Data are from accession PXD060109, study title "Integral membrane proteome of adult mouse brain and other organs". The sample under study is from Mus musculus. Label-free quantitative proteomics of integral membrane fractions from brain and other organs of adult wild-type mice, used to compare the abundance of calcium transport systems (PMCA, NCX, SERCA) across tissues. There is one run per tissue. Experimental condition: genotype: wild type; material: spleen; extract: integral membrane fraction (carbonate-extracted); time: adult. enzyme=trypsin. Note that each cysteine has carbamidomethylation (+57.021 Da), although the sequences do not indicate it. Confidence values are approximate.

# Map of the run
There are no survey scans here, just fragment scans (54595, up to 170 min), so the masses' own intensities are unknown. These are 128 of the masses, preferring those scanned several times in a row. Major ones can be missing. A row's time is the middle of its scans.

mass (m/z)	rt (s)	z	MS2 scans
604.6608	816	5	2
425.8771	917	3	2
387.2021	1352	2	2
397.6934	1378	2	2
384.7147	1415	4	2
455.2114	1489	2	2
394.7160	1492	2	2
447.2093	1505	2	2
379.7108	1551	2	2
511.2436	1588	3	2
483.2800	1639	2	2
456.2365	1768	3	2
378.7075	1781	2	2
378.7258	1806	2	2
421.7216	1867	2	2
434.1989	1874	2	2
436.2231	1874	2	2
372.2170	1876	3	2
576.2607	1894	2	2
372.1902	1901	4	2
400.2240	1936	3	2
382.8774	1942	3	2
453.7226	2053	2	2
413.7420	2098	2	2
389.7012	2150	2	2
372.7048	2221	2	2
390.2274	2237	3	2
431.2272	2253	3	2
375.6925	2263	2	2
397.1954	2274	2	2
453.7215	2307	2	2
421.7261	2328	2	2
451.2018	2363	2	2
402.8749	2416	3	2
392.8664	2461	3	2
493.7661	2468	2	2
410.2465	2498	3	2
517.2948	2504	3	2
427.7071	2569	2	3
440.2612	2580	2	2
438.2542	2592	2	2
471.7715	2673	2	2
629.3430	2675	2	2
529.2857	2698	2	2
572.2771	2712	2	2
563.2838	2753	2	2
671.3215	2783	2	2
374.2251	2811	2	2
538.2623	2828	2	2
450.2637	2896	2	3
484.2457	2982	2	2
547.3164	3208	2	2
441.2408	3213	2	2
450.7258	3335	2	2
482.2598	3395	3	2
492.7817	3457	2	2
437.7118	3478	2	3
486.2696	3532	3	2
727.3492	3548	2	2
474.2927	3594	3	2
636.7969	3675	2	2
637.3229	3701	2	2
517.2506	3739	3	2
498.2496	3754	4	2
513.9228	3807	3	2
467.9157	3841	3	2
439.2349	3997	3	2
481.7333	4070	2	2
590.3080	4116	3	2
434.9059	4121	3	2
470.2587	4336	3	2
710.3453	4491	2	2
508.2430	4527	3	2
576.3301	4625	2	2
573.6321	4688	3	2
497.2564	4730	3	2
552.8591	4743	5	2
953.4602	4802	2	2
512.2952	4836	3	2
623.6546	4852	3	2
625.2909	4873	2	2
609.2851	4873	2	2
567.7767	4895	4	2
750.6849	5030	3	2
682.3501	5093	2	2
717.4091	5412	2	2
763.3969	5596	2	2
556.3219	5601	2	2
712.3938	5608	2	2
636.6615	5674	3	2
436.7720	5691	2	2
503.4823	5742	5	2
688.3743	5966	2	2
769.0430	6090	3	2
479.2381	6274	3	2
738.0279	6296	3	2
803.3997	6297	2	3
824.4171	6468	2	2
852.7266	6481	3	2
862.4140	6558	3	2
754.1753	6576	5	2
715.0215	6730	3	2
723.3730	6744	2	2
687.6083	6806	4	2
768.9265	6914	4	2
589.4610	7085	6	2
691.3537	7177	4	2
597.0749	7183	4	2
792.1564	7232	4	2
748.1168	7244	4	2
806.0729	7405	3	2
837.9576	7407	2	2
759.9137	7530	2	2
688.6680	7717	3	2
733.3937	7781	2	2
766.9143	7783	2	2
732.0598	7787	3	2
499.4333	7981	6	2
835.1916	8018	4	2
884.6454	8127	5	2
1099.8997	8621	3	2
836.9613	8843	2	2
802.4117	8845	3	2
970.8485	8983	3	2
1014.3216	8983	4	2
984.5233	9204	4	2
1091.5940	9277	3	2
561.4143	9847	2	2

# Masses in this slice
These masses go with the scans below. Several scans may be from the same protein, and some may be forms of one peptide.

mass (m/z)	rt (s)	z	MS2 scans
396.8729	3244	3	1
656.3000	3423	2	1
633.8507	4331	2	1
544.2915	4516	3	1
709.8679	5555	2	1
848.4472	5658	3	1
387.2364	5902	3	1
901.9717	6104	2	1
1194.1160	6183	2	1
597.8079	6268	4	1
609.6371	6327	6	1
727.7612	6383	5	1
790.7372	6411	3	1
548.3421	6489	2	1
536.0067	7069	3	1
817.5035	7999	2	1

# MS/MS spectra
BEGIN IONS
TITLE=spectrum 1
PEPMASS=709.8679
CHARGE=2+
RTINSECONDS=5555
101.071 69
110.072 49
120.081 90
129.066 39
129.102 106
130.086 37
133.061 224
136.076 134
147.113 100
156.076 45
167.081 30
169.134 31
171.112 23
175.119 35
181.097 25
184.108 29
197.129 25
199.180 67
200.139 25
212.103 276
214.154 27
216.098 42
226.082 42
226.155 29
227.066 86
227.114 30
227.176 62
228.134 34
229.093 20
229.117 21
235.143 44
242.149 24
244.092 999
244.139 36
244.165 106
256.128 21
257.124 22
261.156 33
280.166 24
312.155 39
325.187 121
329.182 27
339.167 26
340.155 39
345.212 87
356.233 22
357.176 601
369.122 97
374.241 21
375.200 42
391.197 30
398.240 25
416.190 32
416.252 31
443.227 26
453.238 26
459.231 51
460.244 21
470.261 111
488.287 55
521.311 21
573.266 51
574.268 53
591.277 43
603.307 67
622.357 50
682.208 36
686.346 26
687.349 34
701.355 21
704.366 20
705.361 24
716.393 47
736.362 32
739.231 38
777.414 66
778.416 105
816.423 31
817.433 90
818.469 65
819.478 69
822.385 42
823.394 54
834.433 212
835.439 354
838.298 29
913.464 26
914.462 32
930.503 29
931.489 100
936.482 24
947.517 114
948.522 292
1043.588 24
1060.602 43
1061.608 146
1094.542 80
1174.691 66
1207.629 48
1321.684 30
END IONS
Ions assigned: y1-H2O (129.102); y1-NH3 (130.086); immonium Y (136.076); y1 (147.113); a2 (184.108); b2 (212.103); y3 (261.156); b3 (325.187); y4 (375.200); y5 (488.287); y6 (603.307); precursor-NH3^2+ (701.355); y7 (716.393); b7 (816.423); y8 (817.433); y9-H2O (913.464); y9-NH3 (914.462); y9 (931.489); y10 (1094.542); y11 (1207.629); y12 (1321.684)
Leading candidate: PNLYNTLDLNGGK [high]

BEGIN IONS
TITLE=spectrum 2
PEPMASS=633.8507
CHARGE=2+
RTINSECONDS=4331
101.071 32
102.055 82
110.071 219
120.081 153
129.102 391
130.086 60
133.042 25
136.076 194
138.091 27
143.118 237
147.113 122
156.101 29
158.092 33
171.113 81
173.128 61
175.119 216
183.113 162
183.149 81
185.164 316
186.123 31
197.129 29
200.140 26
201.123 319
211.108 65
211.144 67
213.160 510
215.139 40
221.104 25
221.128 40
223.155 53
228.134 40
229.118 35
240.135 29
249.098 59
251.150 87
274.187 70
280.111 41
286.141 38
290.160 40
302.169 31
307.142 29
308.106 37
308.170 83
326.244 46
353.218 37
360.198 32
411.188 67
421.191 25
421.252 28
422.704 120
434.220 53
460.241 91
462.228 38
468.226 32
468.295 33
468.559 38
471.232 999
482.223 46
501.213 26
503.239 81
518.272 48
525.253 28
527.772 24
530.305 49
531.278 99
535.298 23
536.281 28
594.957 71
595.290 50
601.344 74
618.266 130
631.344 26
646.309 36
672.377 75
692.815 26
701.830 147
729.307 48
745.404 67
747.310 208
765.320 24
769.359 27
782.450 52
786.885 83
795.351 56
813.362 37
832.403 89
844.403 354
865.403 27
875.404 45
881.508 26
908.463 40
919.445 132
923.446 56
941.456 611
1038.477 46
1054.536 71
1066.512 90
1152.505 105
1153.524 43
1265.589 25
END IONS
Ions assigned: immonium E (102.055); y1-H2O (129.102); y1-NH3 (130.086); y1 (147.113); a2 (185.164); b2 (213.160); b3 (326.244); PPTD internal (411.188); y8^2+ (422.704); y4 (460.241); y9-H2O^2+ (462.228); y9^2+ (471.232); PPTDA internal (482.223); y10^2+ (527.772); y5 (531.278); y6 (646.309); y8 (844.403); y9-H2O (923.446); y9 (941.456); y10 (1054.536)
Leading candidate: LVLPPTDAPSEK [high]

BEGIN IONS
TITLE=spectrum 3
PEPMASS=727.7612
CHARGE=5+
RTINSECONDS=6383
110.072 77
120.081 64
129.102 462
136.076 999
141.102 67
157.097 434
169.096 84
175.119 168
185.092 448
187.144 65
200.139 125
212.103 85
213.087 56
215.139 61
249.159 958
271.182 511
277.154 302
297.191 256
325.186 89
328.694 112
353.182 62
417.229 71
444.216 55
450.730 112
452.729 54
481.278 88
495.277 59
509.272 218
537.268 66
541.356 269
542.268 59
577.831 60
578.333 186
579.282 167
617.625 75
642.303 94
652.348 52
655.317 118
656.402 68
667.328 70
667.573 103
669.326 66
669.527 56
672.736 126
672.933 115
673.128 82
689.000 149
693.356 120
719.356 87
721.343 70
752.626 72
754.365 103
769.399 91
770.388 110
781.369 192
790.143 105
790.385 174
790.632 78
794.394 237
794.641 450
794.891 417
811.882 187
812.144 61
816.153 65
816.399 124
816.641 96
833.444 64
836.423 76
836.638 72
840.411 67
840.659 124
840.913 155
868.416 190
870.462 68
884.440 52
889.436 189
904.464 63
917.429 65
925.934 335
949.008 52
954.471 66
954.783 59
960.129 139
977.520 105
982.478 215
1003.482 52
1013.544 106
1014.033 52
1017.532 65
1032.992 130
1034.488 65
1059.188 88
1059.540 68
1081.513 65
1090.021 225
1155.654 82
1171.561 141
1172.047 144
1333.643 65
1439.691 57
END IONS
Ions assigned: immonium Y (136.076); PA-CO internal (141.102); PS-CO internal (157.097); PA internal (169.096); y1 (175.119); PS internal (185.092); TL-CO internal (187.144); AK internal (200.139); PN internal (212.103); PD internal (213.087); TL internal (215.139); a2 (249.159); y4^2+ (271.182); b2 (277.154); PAK internal (297.191); PNL internal (325.186); y5^2+ (328.694); PSPA internal (353.182); y7^2+ (450.730); PSPAK internal (481.278); PAKPD internal (509.272); PDPNL internal (537.268); y4 (541.356); PSPAKP internal (578.333); y17^3+ (579.282); y18^3+ (617.625); y12^2+ (642.303); y19^3+ (655.317); y20^3+ (689.000); y15-H2O^2+ (754.365); y22^3+ (781.369); y16^2+ (811.882); b15^2+ (836.423); y17^2+ (868.416); b16-NH3^2+ (884.440); y25^3+ (889.436); y18-NH3^2+ (917.429); y18^2+ (925.934); y27^3+ (960.129); y19^2+ (982.478); y20^2+ (1032.992); y21-NH3^2+ (1081.513); y21^2+ (1090.021); y22^2+ (1171.561); y25^2+ (1333.643); y27^2+ (1439.691)
Leading candidate: YLPSPAKPDPNLYNTLDLN[Ammonia-loss]GGKGGPGDEDDPLRR [very low]

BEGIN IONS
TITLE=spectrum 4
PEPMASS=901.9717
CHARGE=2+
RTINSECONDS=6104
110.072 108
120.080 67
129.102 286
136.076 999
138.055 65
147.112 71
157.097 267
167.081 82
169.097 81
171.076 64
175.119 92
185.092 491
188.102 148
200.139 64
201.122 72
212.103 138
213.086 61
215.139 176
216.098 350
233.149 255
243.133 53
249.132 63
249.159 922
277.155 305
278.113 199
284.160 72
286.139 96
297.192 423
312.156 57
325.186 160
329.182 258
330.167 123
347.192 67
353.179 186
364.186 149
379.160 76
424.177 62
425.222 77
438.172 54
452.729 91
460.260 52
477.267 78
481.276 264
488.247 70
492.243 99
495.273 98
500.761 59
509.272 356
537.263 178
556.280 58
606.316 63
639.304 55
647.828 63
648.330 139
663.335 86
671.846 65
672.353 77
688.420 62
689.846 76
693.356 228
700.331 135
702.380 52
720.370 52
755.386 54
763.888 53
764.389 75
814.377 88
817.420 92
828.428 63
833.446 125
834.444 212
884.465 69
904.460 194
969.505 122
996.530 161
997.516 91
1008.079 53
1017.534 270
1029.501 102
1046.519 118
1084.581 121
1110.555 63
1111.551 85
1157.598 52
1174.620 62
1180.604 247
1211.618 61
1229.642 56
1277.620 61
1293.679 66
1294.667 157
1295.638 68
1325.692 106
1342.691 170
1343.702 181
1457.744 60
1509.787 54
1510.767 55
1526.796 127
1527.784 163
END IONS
Ions assigned: immonium Y (136.076); y2-H2O (215.139); y2 (233.149); a2 (249.159); b2 (277.155); PAK internal (297.192); PNL internal (325.186); y3-H2O (329.182); y3-NH3 (330.167); y3 (347.192); YNT internal (379.160); PSPAK internal (481.276); PNLY internal (488.247); y4-H2O (492.243); PAKPD internal (509.272); y5-NH3 (606.316); y12-NH3^2+ (663.335); y12^2+ (671.846); y12^2+ isotope (672.353); PDPNLY internal (700.331); y6-NH3 (720.370); y14-NH3^2+ (755.386); y14^2+ (763.888); y14^2+ isotope (764.389); y7-NH3 (817.420); y7 (834.444); b9 (969.505); y9-NH3 (1029.501); y9 (1046.519); y10-NH3 (1157.598); y10 (1174.620); b11 (1180.604); b12 (1293.679); y12-NH3 (1325.692); y12 (1342.691); y12 isotope (1343.702); y14-NH3 (1509.787); y14 (1526.796)
Leading candidate: YLPSPAKPDPNLYNTL [high]

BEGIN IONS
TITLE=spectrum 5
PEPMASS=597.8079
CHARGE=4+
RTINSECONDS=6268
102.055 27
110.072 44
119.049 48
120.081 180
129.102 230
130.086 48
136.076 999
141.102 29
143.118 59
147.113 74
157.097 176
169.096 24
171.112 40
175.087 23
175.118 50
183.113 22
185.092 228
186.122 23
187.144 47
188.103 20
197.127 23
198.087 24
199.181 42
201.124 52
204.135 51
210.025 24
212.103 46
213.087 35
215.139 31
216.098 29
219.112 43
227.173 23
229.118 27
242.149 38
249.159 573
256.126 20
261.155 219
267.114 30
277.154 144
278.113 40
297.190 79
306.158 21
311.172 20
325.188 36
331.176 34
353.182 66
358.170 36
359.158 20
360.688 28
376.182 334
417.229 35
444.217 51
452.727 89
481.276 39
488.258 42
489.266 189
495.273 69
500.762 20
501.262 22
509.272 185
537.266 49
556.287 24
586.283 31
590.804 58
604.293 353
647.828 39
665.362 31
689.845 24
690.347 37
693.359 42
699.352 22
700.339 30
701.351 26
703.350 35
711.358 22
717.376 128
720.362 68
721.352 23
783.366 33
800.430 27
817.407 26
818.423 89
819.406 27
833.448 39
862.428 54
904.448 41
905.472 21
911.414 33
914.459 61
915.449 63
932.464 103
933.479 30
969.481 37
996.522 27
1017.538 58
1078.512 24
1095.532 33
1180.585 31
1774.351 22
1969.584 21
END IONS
Compared with scan 4, the neutral mass is about 585.27 Da heavier. Recurring here: scan 4's b2. Shifted by that mass: scan 4's y2 to 818.423 (y8 here), y3 to 932.464 (y9 here).
Ions assigned: y1-H2O (129.102); y1-NH3 (130.086); immonium Y (136.076); PA-CO internal (141.102); y1 (147.113); PS-CO internal (157.097); PA internal (169.096); PS internal (185.092); y2-H2O (186.122); TL-CO internal (187.144); NT-CO internal (188.103); TL-H2O internal (197.127); NT-H2O internal (198.087); LD-CO internal (201.124); y2 (204.135); PN internal (212.103); PD internal (213.087); TL internal (215.139); NT internal (216.098); LD internal (229.118); a2 (249.159); SPA internal (256.126); y3 (261.155); b2 (277.154); YN internal (278.113); PAK internal (297.190); PNL internal (325.188); PSPA internal (353.182); y4-H2O (358.170); y4-NH3 (359.158); y4 (376.182); PSPAK internal (481.276); y5 (489.266); PAKPD internal (509.272); PDPNL internal (537.266); y6-H2O (586.283); b11^2+ (590.804); y6 (604.293); y13-H2O^2+ (701.351); y7 (717.376); b13-NH3^2+ (720.362); y8 (818.423); y9-H2O (914.459); y9-NH3 (915.449); y9 (932.464); y10-NH3 (1078.512); y10 (1095.532)
Leading candidate: YLPSPAKPDPNLYNTLDLN[Deamidated]GGK [high]

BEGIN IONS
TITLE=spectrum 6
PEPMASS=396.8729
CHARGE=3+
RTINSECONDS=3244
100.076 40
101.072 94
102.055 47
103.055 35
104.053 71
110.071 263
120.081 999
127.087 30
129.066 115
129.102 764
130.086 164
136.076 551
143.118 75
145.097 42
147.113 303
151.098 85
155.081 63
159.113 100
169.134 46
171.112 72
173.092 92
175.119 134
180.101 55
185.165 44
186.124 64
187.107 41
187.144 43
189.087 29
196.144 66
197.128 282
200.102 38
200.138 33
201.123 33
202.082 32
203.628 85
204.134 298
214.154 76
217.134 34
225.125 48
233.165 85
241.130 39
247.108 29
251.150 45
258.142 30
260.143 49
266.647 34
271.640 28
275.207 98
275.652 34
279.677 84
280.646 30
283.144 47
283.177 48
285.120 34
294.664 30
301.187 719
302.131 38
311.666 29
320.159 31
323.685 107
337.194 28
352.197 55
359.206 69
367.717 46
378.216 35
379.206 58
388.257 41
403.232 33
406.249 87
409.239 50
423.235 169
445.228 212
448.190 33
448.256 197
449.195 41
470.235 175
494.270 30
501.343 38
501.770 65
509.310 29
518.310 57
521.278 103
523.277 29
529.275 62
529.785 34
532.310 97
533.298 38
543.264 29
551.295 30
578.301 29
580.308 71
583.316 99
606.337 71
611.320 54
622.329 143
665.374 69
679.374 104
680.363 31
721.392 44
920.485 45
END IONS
Ions assigned: immonium F (120.081); y1-H2O (129.102); y1-NH3 (130.086); immonium Y (136.076); y1 (147.113); y3^2+ (151.098); y2-H2O (186.124); y2-NH3 (187.107); y2 (204.134); b5-H2O^2+ (280.646); y3-H2O (283.177); y3 (301.187); y4 (448.256); y9^2+ (521.278); b5 (578.301); y5 (611.320)
Leading candidate: FKNSTYFPGK [high]

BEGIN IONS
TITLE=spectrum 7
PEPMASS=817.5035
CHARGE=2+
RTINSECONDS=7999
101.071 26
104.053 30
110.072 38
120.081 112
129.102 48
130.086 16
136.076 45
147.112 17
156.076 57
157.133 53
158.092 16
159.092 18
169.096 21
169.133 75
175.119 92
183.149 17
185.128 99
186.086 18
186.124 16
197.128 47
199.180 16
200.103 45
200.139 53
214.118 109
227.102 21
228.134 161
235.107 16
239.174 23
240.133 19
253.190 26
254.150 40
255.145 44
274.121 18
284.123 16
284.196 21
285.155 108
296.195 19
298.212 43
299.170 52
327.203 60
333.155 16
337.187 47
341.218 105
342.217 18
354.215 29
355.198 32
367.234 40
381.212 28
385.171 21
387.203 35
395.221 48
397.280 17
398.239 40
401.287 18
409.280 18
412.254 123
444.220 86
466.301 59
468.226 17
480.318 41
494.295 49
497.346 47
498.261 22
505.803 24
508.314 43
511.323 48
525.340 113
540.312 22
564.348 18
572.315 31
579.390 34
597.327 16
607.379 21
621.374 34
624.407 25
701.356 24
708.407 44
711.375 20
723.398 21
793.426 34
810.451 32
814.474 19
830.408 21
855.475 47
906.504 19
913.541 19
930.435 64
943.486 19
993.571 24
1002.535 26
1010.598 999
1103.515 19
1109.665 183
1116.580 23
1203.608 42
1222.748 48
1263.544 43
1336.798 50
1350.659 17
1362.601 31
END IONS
Ions assigned: immonium Q (101.071); a2 (157.133); y1-NH3 (158.092); y1 (175.119); b2 (185.128); VPV internal (296.195); b3 (298.212); NLV internal (327.203); LLN internal (341.218); y3 (401.287); LVPV internal (409.280); b4 (412.254); a5 (497.346); y8^2+ (505.803); b5-NH3 (508.314); b5 (525.340); b6-NH3 (607.379); b6 (624.407); PVQK[Formyl]EL internal (723.398); y6 (814.474); y7 (913.541); y8-NH3 (993.571); y8 (1010.598); y9 (1109.665); y10 (1222.748); y11 (1336.798)
Leading candidate: ALLNLVPVQK[Formyl]ELLR [fairly high]

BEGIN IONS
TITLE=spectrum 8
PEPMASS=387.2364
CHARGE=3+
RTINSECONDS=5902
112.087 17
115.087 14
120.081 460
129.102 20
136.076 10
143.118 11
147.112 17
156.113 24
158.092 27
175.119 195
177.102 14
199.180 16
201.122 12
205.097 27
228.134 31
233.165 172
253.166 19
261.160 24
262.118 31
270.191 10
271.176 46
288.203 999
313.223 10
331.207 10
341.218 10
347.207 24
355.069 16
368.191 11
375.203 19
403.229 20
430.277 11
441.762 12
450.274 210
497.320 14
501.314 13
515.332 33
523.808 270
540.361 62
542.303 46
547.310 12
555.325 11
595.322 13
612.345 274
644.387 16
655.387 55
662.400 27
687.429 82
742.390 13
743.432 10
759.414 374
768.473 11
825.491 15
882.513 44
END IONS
Ions assigned: immonium R-NH3 (112.087); immonium F (120.081); y1-NH3 (158.092); y1 (175.119); FG-CO internal (177.102); FG internal (205.097); GGL internal (228.134); a2 (233.165); b2 (261.160); FGG internal (262.118); y2-H2O (270.191); y2-NH3 (271.176); y2 (288.203); GGLI internal (341.218); a4 (347.207); b4 (375.203); y3 (403.229); y8-NH3^2+ (441.762); y8^2+ (450.274); y9^2+ (523.808); y4-NH3 (542.303); y5-NH3 (655.387); y6-NH3 (768.473); y7-NH3 (825.491); y8-NH3 (882.513)
Leading candidate: IFGGLIRDIR [high]

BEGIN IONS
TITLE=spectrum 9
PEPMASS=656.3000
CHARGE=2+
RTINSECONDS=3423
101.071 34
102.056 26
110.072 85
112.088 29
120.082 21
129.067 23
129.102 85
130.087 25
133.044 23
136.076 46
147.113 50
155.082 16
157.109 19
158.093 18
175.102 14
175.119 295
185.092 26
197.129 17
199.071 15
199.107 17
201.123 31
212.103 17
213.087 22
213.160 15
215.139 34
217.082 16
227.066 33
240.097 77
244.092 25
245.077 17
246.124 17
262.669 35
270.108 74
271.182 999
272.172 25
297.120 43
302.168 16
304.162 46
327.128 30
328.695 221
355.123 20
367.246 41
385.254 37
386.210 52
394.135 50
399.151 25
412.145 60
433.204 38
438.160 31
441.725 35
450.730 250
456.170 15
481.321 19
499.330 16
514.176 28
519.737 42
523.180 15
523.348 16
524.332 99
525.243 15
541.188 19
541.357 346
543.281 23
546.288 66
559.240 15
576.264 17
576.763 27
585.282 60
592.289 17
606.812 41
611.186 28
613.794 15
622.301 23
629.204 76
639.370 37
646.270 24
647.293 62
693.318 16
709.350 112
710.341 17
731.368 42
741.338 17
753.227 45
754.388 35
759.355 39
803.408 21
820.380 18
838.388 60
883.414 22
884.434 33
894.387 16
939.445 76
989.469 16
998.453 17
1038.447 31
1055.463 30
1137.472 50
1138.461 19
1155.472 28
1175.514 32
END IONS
Ions assigned: immonium E (102.056); immonium R-NH3 (112.088); y1-H2O (157.109); y1-NH3 (158.093); y1 (175.119); a3 (212.103); b3 (240.097); PGD internal (270.108); b4 (297.120); GPGD internal (327.128); PLR internal (367.246); y6^2+ (386.210); b5-H2O (394.135); PGDE internal (399.151); b5 (412.145); y7-H2O^2+ (441.725); y7^2+ (450.730); PGDED internal (514.176); b6-H2O (523.180); y4-H2O (523.348); y4-NH3 (524.332); b6 (541.188); y4 (541.357); y10-NH3^2+ (576.763); y10^2+ (585.282); y11^2+ (613.794); PGDEDD internal (629.204); precursor-H2O^2+ (647.293); b8-H2O (753.227); y6-NH3 (754.388); y7-NH3 (883.414); y8-NH3 (998.453); y9-NH3 (1055.463); b11 (1137.472)
Leading candidate: [Formyl]-GGPGDEDDPLRR [fairly high]

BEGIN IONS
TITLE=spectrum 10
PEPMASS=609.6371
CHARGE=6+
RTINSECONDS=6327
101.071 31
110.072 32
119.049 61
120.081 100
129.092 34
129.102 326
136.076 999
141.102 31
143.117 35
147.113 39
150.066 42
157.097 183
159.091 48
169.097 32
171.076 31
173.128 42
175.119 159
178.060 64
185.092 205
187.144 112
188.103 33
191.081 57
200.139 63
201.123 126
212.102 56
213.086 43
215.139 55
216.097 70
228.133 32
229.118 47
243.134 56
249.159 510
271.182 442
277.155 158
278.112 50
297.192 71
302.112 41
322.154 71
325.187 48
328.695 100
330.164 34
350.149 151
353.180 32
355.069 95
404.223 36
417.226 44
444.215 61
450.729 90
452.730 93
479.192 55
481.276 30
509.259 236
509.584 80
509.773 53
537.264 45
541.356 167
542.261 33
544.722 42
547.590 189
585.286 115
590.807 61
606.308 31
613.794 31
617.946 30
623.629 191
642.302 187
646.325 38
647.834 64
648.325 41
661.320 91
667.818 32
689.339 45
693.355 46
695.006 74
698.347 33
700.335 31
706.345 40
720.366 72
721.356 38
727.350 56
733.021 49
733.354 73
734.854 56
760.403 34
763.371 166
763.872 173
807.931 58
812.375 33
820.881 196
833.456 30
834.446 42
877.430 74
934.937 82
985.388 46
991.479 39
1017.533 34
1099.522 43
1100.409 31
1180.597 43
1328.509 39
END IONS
Compared with scan 9, this peptide measures about 2341.19 Da heavier. Recurring here: that scan's y1, y4, y7^2+, y10^2+ and y11^2+.
Ions assigned: immonium Y (136.076); PA-CO internal (141.102); PS-CO internal (157.097); PA internal (169.097); y1 (175.119); PS internal (185.092); TL-CO internal (187.144); NT-CO internal (188.103); AK internal (200.139); LD-CO internal (201.123); PN internal (212.102); PD internal (213.086); TL internal (215.139); NT internal (216.097); NL internal (228.133); LD internal (229.118); a2 (249.159); y4^2+ (271.182); b2 (277.155); YN internal (278.112); PAK internal (297.192); PNL internal (325.187); y5^2+ (328.695); TLD internal (330.164); PSPA internal (353.180); y7^2+ (450.729); PSPAK internal (481.276); PDPNL internal (537.264); y4 (541.356); y16^3+ (547.590); y10^2+ (585.286); b11^2+ (590.807); y11^2+ (613.794); y18^3+ (623.629); y12^2+ (642.302); y19^3+ (661.320); y20^3+ (695.006); y13^2+ (706.345); b13-NH3^2+ (720.366); y21^3+ (733.021); y21^3+ isotope (733.354); y14^2+ (734.854); y15^2+ (763.371); y15^2+ isotope (763.872); y16-NH3^2+ (812.375); y16^2+ (820.881); y17^2+ (877.430); y18^2+ (934.937); y19^2+ (991.479); b11 (1180.597)
Leading candidate: YLPSPAKPDPNLYNTLDLN[Deamidated]GGKGGPGDEDDPLRR [high]

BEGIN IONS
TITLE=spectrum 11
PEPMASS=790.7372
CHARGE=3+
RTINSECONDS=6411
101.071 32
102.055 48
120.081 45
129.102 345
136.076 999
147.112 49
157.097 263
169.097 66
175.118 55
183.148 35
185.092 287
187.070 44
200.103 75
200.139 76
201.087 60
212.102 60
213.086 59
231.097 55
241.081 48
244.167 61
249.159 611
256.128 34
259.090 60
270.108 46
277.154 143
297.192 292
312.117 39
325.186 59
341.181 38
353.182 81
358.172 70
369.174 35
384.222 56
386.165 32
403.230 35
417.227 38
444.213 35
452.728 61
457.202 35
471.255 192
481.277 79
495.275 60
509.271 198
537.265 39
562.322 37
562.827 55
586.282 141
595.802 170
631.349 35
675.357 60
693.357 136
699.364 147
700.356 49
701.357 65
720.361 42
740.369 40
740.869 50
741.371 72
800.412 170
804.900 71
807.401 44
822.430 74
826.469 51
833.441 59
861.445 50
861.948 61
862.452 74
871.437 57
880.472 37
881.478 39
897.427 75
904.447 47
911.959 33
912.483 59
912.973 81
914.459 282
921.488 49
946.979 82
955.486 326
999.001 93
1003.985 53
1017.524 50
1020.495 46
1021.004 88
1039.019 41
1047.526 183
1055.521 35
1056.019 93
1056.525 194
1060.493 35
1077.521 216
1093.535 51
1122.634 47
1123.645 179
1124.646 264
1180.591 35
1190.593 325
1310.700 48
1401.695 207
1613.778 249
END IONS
Against scan 5, this peptide measures about 18.01 Da lighter. Recurring here: that scan's b2 and y1. Shifted by that mass: scan 5's y4 to 358.172, y5 to 471.255, y6 to 586.282, y7 to 699.364, y8 to 800.412.
Ions assigned: y1-H2O (129.102); immonium Y (136.076); y1 (147.112); PS-CO internal (157.097); PA internal (169.097); PS internal (185.092); AK internal (200.139); PN internal (212.102); PD internal (213.086); a2 (249.159); SPA internal (256.128); b2 (277.154); PAK internal (297.192); PNL internal (325.186); y7-H2O^2+ (341.181); PSPA internal (353.182); y4 (358.172); SPAK internal (384.222); y5 (471.255); PSPAK internal (481.277); PAKPD internal (509.271); PDPNL internal (537.265); y6 (586.282); y11^2+ (595.802); y7 (699.364); y13^2+ (701.357); b13-NH3^2+ (720.361); y8 (800.412); y15^2+ (807.401); y16^2+ (871.437); y9-NH3 (897.427); y9 (914.459); y18-NH3^2+ (946.979); y18^2+ (955.486); y19^2+ (999.001); y20-NH3^2+ (1039.019); y20^2+ (1047.526); b19^2+ (1055.521); y10-NH3 (1060.493); y10 (1077.521); b11 (1180.591); y11 (1190.593); y13 (1401.695); y15 (1613.778)
Leading candidate: YLPSPAKPDPNLYNTLDLN[Ammonia-loss]GGK [medium]

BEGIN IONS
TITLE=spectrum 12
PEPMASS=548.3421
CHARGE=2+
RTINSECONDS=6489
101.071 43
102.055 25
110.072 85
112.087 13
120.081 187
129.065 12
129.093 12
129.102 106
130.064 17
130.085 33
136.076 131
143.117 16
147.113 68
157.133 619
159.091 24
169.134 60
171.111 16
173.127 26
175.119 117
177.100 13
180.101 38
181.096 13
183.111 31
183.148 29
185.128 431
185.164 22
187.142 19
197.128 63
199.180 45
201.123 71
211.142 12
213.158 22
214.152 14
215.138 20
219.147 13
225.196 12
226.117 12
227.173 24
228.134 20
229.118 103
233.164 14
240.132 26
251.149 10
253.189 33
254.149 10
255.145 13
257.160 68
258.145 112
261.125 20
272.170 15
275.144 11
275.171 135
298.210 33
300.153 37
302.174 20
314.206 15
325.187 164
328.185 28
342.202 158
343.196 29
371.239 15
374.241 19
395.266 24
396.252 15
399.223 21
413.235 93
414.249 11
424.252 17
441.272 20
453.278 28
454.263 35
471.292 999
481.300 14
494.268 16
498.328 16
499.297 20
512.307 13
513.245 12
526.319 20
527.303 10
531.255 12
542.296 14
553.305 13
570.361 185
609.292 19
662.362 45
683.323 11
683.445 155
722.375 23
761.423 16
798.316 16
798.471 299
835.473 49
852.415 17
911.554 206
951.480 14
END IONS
Against scan 7, the neutral mass is about 538.32 Da lighter. The peaks in common include that scan's b2 and b3. Moved by the same mass: that scan's y11 to 798.471 (y7 here).
Ions assigned: immonium Q (101.071); y1-H2O (129.102); y1-NH3 (130.085); y1 (147.113); a2 (157.133); VP-CO internal (169.134); b2 (185.128); LV-CO internal (185.164); VP internal (197.128); LL-CO internal (199.180); LN[Deamidated]-CO internal (201.123); LV internal (213.158); LL internal (227.173); VQ internal (228.134); LN[Deamidated] internal (229.118); y2-H2O (257.160); y2-NH3 (258.145); y2 (275.171); b3 (298.210); PVQ internal (325.187); N[Deamidated]LV internal (328.185); LLN[Deamidated] internal (342.202); y3 (374.241); b4 (413.235); VPVQ internal (424.252); LN[Deamidated]LV internal (441.272); y4-H2O (453.278); y4-NH3 (454.263); y4 (471.292); a5 (498.328); b5 (526.319); y5 (570.361); y6 (683.445); y7 (798.471); y8 (911.554)
Leading candidate: ALLN[Deamidated]LVPVQK [high]

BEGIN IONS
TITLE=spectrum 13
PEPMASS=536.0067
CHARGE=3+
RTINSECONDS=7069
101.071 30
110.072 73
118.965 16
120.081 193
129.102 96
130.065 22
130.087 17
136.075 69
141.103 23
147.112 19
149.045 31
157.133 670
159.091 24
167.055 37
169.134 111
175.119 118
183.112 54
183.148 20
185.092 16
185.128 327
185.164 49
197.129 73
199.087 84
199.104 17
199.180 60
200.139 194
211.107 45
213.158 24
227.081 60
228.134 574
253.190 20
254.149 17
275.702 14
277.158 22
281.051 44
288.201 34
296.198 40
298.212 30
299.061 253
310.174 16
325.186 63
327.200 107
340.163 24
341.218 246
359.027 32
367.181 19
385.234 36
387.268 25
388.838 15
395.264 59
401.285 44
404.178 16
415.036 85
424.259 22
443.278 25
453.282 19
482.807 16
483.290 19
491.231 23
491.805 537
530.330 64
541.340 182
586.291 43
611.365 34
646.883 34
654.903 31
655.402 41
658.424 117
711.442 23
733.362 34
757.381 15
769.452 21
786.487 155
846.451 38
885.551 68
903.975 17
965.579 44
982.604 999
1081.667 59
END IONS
Compared with scan 7, the neutral mass is about 27.99 Da lighter. Recurring here: that scan's b2, b3, y1 and y3. Shifted by that mass, divided by the ion's charge: that scan's y6 to 786.487, y7 to 885.551, y8 to 982.604, y8^2+ to 491.805, y9 to 1081.667.
Ions assigned: immonium Q (101.071); a2 (157.133); VP-CO internal (169.134); y1 (175.119); b2 (185.128); LV-CO internal (185.164); VP internal (197.129); LN-CO internal (200.139); LV internal (213.158); LN internal (228.134); y2 (288.201); VPV internal (296.198); b3 (298.212); PVQ internal (325.186); NLV internal (327.200); LLN internal (341.218); y6-NH3^2+ (385.234); y3 (401.285); y7^2+ (443.278); PVQK internal (453.282); y8-NH3^2+ (483.290); y8^2+ (491.805); y4 (530.330); y9^2+ (541.340); y11^2+ (654.903); y11^2+ isotope (655.402); y5 (658.424); y12^2+ (711.442); y6-NH3 (769.452); y6 (786.487); y7 (885.551); y8-NH3 (965.579); y8 (982.604); y9 (1081.667)
Leading candidate: ALLNLVPVQKELLR [high]

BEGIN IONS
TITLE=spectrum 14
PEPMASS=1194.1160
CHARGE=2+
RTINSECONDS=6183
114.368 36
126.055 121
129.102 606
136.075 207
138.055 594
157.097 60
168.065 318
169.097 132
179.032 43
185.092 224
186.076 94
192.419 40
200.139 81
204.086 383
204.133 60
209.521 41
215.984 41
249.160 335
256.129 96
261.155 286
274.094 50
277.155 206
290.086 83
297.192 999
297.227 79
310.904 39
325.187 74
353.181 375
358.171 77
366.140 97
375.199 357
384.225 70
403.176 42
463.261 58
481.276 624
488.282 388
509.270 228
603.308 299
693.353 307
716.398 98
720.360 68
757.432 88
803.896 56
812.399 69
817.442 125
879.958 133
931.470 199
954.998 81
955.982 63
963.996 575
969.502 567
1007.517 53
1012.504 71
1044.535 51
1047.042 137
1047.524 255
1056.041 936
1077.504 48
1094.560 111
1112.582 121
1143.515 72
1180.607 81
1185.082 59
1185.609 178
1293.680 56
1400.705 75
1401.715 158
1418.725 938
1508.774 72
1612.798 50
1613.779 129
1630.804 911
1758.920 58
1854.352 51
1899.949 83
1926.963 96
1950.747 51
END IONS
Compared with scan 5, the neutral mass is about 0.99 Da lighter. The peaks in common include scan 5's b2, y2 and y3. Shifted by that mass: scan 5's y4 to 375.199, y5 to 488.282, y6 to 603.308, y7 to 716.398, y8 to 817.442.
Ions assigned: y1-H2O (129.102); immonium Y (136.075); PS-CO internal (157.097); PA internal (169.097); PS internal (185.092); AK internal (200.139); y2 (204.133); a2 (249.160); SPA internal (256.129); y3 (261.155); b2 (277.155); PAK internal (297.192); PNL internal (325.187); PSPA internal (353.181); y4-NH3 (358.171); y4 (375.199); SPAK internal (384.225); PSPAK internal (481.276); y5 (488.282); PAKPD internal (509.270); y6 (603.308); y7 (716.398); b13-NH3^2+ (720.360); b7 (757.432); y8 (817.442); y16^2+ (879.958); y18-H2O^2+ (954.998); y18^2+ (963.996); b9 (969.502); y19^2+ (1007.517); y20-H2O^2+ (1047.042); y20-NH3^2+ (1047.524); y20^2+ (1056.041); y10 (1094.560); y21^2+ (1112.582); b11 (1180.607); precursor-NH3^2+ (1185.609); b12 (1293.680); y13-H2O (1400.705); y13-NH3 (1401.715); y13 (1418.725); y15-H2O (1612.798); y15-NH3 (1613.779); y15 (1630.804); y16 (1758.920); b17 (1899.949)
Leading candidate: YLPSPAKPDPNLYNTLDLNGGK [high]

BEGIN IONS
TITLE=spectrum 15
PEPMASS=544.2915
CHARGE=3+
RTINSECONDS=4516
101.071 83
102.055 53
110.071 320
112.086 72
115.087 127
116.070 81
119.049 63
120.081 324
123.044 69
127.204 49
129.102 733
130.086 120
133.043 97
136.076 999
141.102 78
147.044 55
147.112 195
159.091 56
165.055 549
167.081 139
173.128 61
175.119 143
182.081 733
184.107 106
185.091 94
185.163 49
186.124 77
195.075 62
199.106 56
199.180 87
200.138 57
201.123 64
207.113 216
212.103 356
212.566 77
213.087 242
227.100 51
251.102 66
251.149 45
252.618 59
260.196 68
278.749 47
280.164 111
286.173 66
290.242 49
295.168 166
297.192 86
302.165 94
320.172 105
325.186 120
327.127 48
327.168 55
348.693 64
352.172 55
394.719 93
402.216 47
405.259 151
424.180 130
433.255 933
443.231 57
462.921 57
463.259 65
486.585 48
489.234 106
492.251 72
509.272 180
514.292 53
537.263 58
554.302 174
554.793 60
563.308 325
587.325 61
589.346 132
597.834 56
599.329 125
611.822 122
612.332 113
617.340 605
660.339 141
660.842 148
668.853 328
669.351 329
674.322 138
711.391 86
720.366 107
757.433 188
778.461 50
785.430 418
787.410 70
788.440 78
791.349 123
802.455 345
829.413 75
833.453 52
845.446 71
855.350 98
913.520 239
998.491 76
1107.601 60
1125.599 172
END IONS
Ions assigned: immonium R-NH3 (112.086); immonium Y (136.076); PS-H2O internal (167.081); y1 (182.081); PN-CO internal (184.107); PS internal (185.091); AK internal (200.138); PN internal (212.103); PD internal (213.087); y2 (295.168); PAK internal (297.192); b2-H2O (302.165); b2 (320.172); PNL internal (325.186); DPN internal (327.127); b6-H2O^2+ (348.693); a3 (405.259); PDPN internal (424.180); b3 (433.255); y4-NH3 (489.234); PAKPD internal (509.272); PDPNL internal (537.263); b10-H2O^2+ (554.302); b10-NH3^2+ (554.793); b10^2+ (563.308); a5 (589.346); b5-H2O (599.329); b5 (617.340); b12-NH3^2+ (660.339); b12-NH3^2+ isotope (660.842); b12^2+ (668.853); b12^2+ isotope (669.351); a7 (757.433); b7 (785.430); y7-NH3 (829.413); b8 (913.520); b10-H2O (1107.601); b10 (1125.599)
Leading candidate: RYLPSPAKPDPNLY [high]

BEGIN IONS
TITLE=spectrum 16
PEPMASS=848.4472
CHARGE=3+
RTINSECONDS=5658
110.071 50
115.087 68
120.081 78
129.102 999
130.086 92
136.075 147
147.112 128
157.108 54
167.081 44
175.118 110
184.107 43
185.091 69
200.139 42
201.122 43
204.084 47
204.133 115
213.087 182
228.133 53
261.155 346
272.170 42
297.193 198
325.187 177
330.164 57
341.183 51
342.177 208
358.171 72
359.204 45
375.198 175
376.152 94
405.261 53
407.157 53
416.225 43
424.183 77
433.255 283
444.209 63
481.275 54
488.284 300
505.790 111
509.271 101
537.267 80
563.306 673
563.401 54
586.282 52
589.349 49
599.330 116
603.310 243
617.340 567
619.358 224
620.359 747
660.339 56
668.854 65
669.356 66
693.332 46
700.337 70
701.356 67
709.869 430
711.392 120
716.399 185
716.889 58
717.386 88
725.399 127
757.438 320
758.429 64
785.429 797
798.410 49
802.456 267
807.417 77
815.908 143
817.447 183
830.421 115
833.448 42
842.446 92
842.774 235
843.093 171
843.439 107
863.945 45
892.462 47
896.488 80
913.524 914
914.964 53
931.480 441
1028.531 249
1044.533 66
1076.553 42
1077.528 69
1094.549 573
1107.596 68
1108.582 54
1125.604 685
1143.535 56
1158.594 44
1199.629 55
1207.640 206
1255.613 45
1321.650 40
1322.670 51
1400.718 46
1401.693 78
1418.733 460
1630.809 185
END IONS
Compared with scan 14, this peptide measures about 156.10 Da heavier. Recurring here: that scan's y4, y5, y6, y7, y8, y10, y13 and y15. Moved by the same mass: that scan's b2 to 433.255 (b3 here), b7 to 913.524 (b8 here), b9 to 1125.604 (b10 here).
Ions assigned: y1-H2O (129.102); y1-NH3 (130.086); immonium Y (136.075); y1 (147.112); PS-H2O internal (167.081); PS internal (185.091); AK internal (200.139); y2 (204.133); PD internal (213.087); NL internal (228.133); y3 (261.155); PAK internal (297.193); PNL internal (325.187); TLD internal (330.164); KPD internal (341.183); LNGG internal (342.177); y4-NH3 (358.171); y4 (375.198); a3 (405.261); b3-NH3 (416.225); PDPN internal (424.183); b3 (433.255); NTLD internal (444.209); PSPAK internal (481.275); y5 (488.284); b9^2+ (505.790); PAKPD internal (509.271); PDPNL internal (537.267); b10^2+ (563.306); y6-NH3 (586.282); a5 (589.349); b5-H2O (599.330); y6 (603.310); b5 (617.340); b12-NH3^2+ (660.339); b12^2+ (668.854); b12^2+ isotope (669.356); y13-NH3^2+ (701.356); y13^2+ (709.869); y7 (716.399); b13-NH3^2+ (716.889); b13-NH3^2+ isotope (717.386); b13^2+ (725.399); a7 (757.438); b7 (785.429); b14-NH3^2+ (798.410); y15^2+ (815.908); y8 (817.447); precursor-H2O^3+ (842.446); precursor-NH3^3+ (842.774); b15^2+ (863.945); b8-NH3 (896.488); b8 (913.524); y9 (931.480); b18^2+ (1028.531); y10-H2O (1076.553); y10-NH3 (1077.528); y10 (1094.549); b10-H2O (1107.596); b10-NH3 (1108.582); b10 (1125.604); y11 (1207.640); y13-H2O (1400.718); y13-NH3 (1401.693); y13 (1418.733); y15 (1630.809)
Leading candidate: RYLPSPAKPDPNLYNTLDLNGGK [high]

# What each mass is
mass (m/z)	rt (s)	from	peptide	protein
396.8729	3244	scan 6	FKNSTYFPGK	Slc4a1
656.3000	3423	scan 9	[Formyl]-GGPGDEDDPLRR	Slc4a1
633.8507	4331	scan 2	LVLPPTDAPSEK	Slc4a1
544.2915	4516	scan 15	RYLPSPAKPDPNLY	Slc4a1
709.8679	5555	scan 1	PNLYNTLDLNGGK	Slc4a1
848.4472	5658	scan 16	RYLPSPAKPDPNLYNTLDLNGGK	Slc4a1
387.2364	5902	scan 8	IFGGLIRDIR	Slc4a1
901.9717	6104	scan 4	YLPSPAKPDPNLYNTL	Slc4a1
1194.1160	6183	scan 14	YLPSPAKPDPNLYNTLDLNGGK	Slc4a1
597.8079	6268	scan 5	YLPSPAKPDPNLYNTLDLN[Deamidated]GGK	Slc4a1
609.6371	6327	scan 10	YLPSPAKPDPNLYNTLDLN[Deamidated]GGKGGPGDEDDPLRR	Slc4a1
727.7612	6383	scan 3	YLPSPAKPDPNLYNTLDLN[Ammonia-loss]GGKGGPGDEDDPLRR (only a guess)	Slc4a1, if the peptide is right
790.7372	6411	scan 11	YLPSPAKPDPNLYNTLDLN[Ammonia-loss]GGK (uncertain)	Slc4a1, if the peptide is right
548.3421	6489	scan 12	ALLN[Deamidated]LVPVQK	Slc4a1
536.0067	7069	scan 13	ALLNLVPVQKELLR	Slc4a1
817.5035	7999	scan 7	ALLNLVPVQK[Formyl]ELLR	Slc4a1

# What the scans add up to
- Scans 1, 2, 4, 5, 6, 7, 8, 9, 10, 12, 13, 14, 15 and 16: 12 peptides of Band 3 anion transport protein (Slc4a1, P04919). These scans cover residues 332-357, 359-393, 397-406 and 609-618 of its 929 residues. Scans 3 and 11 may belong here too.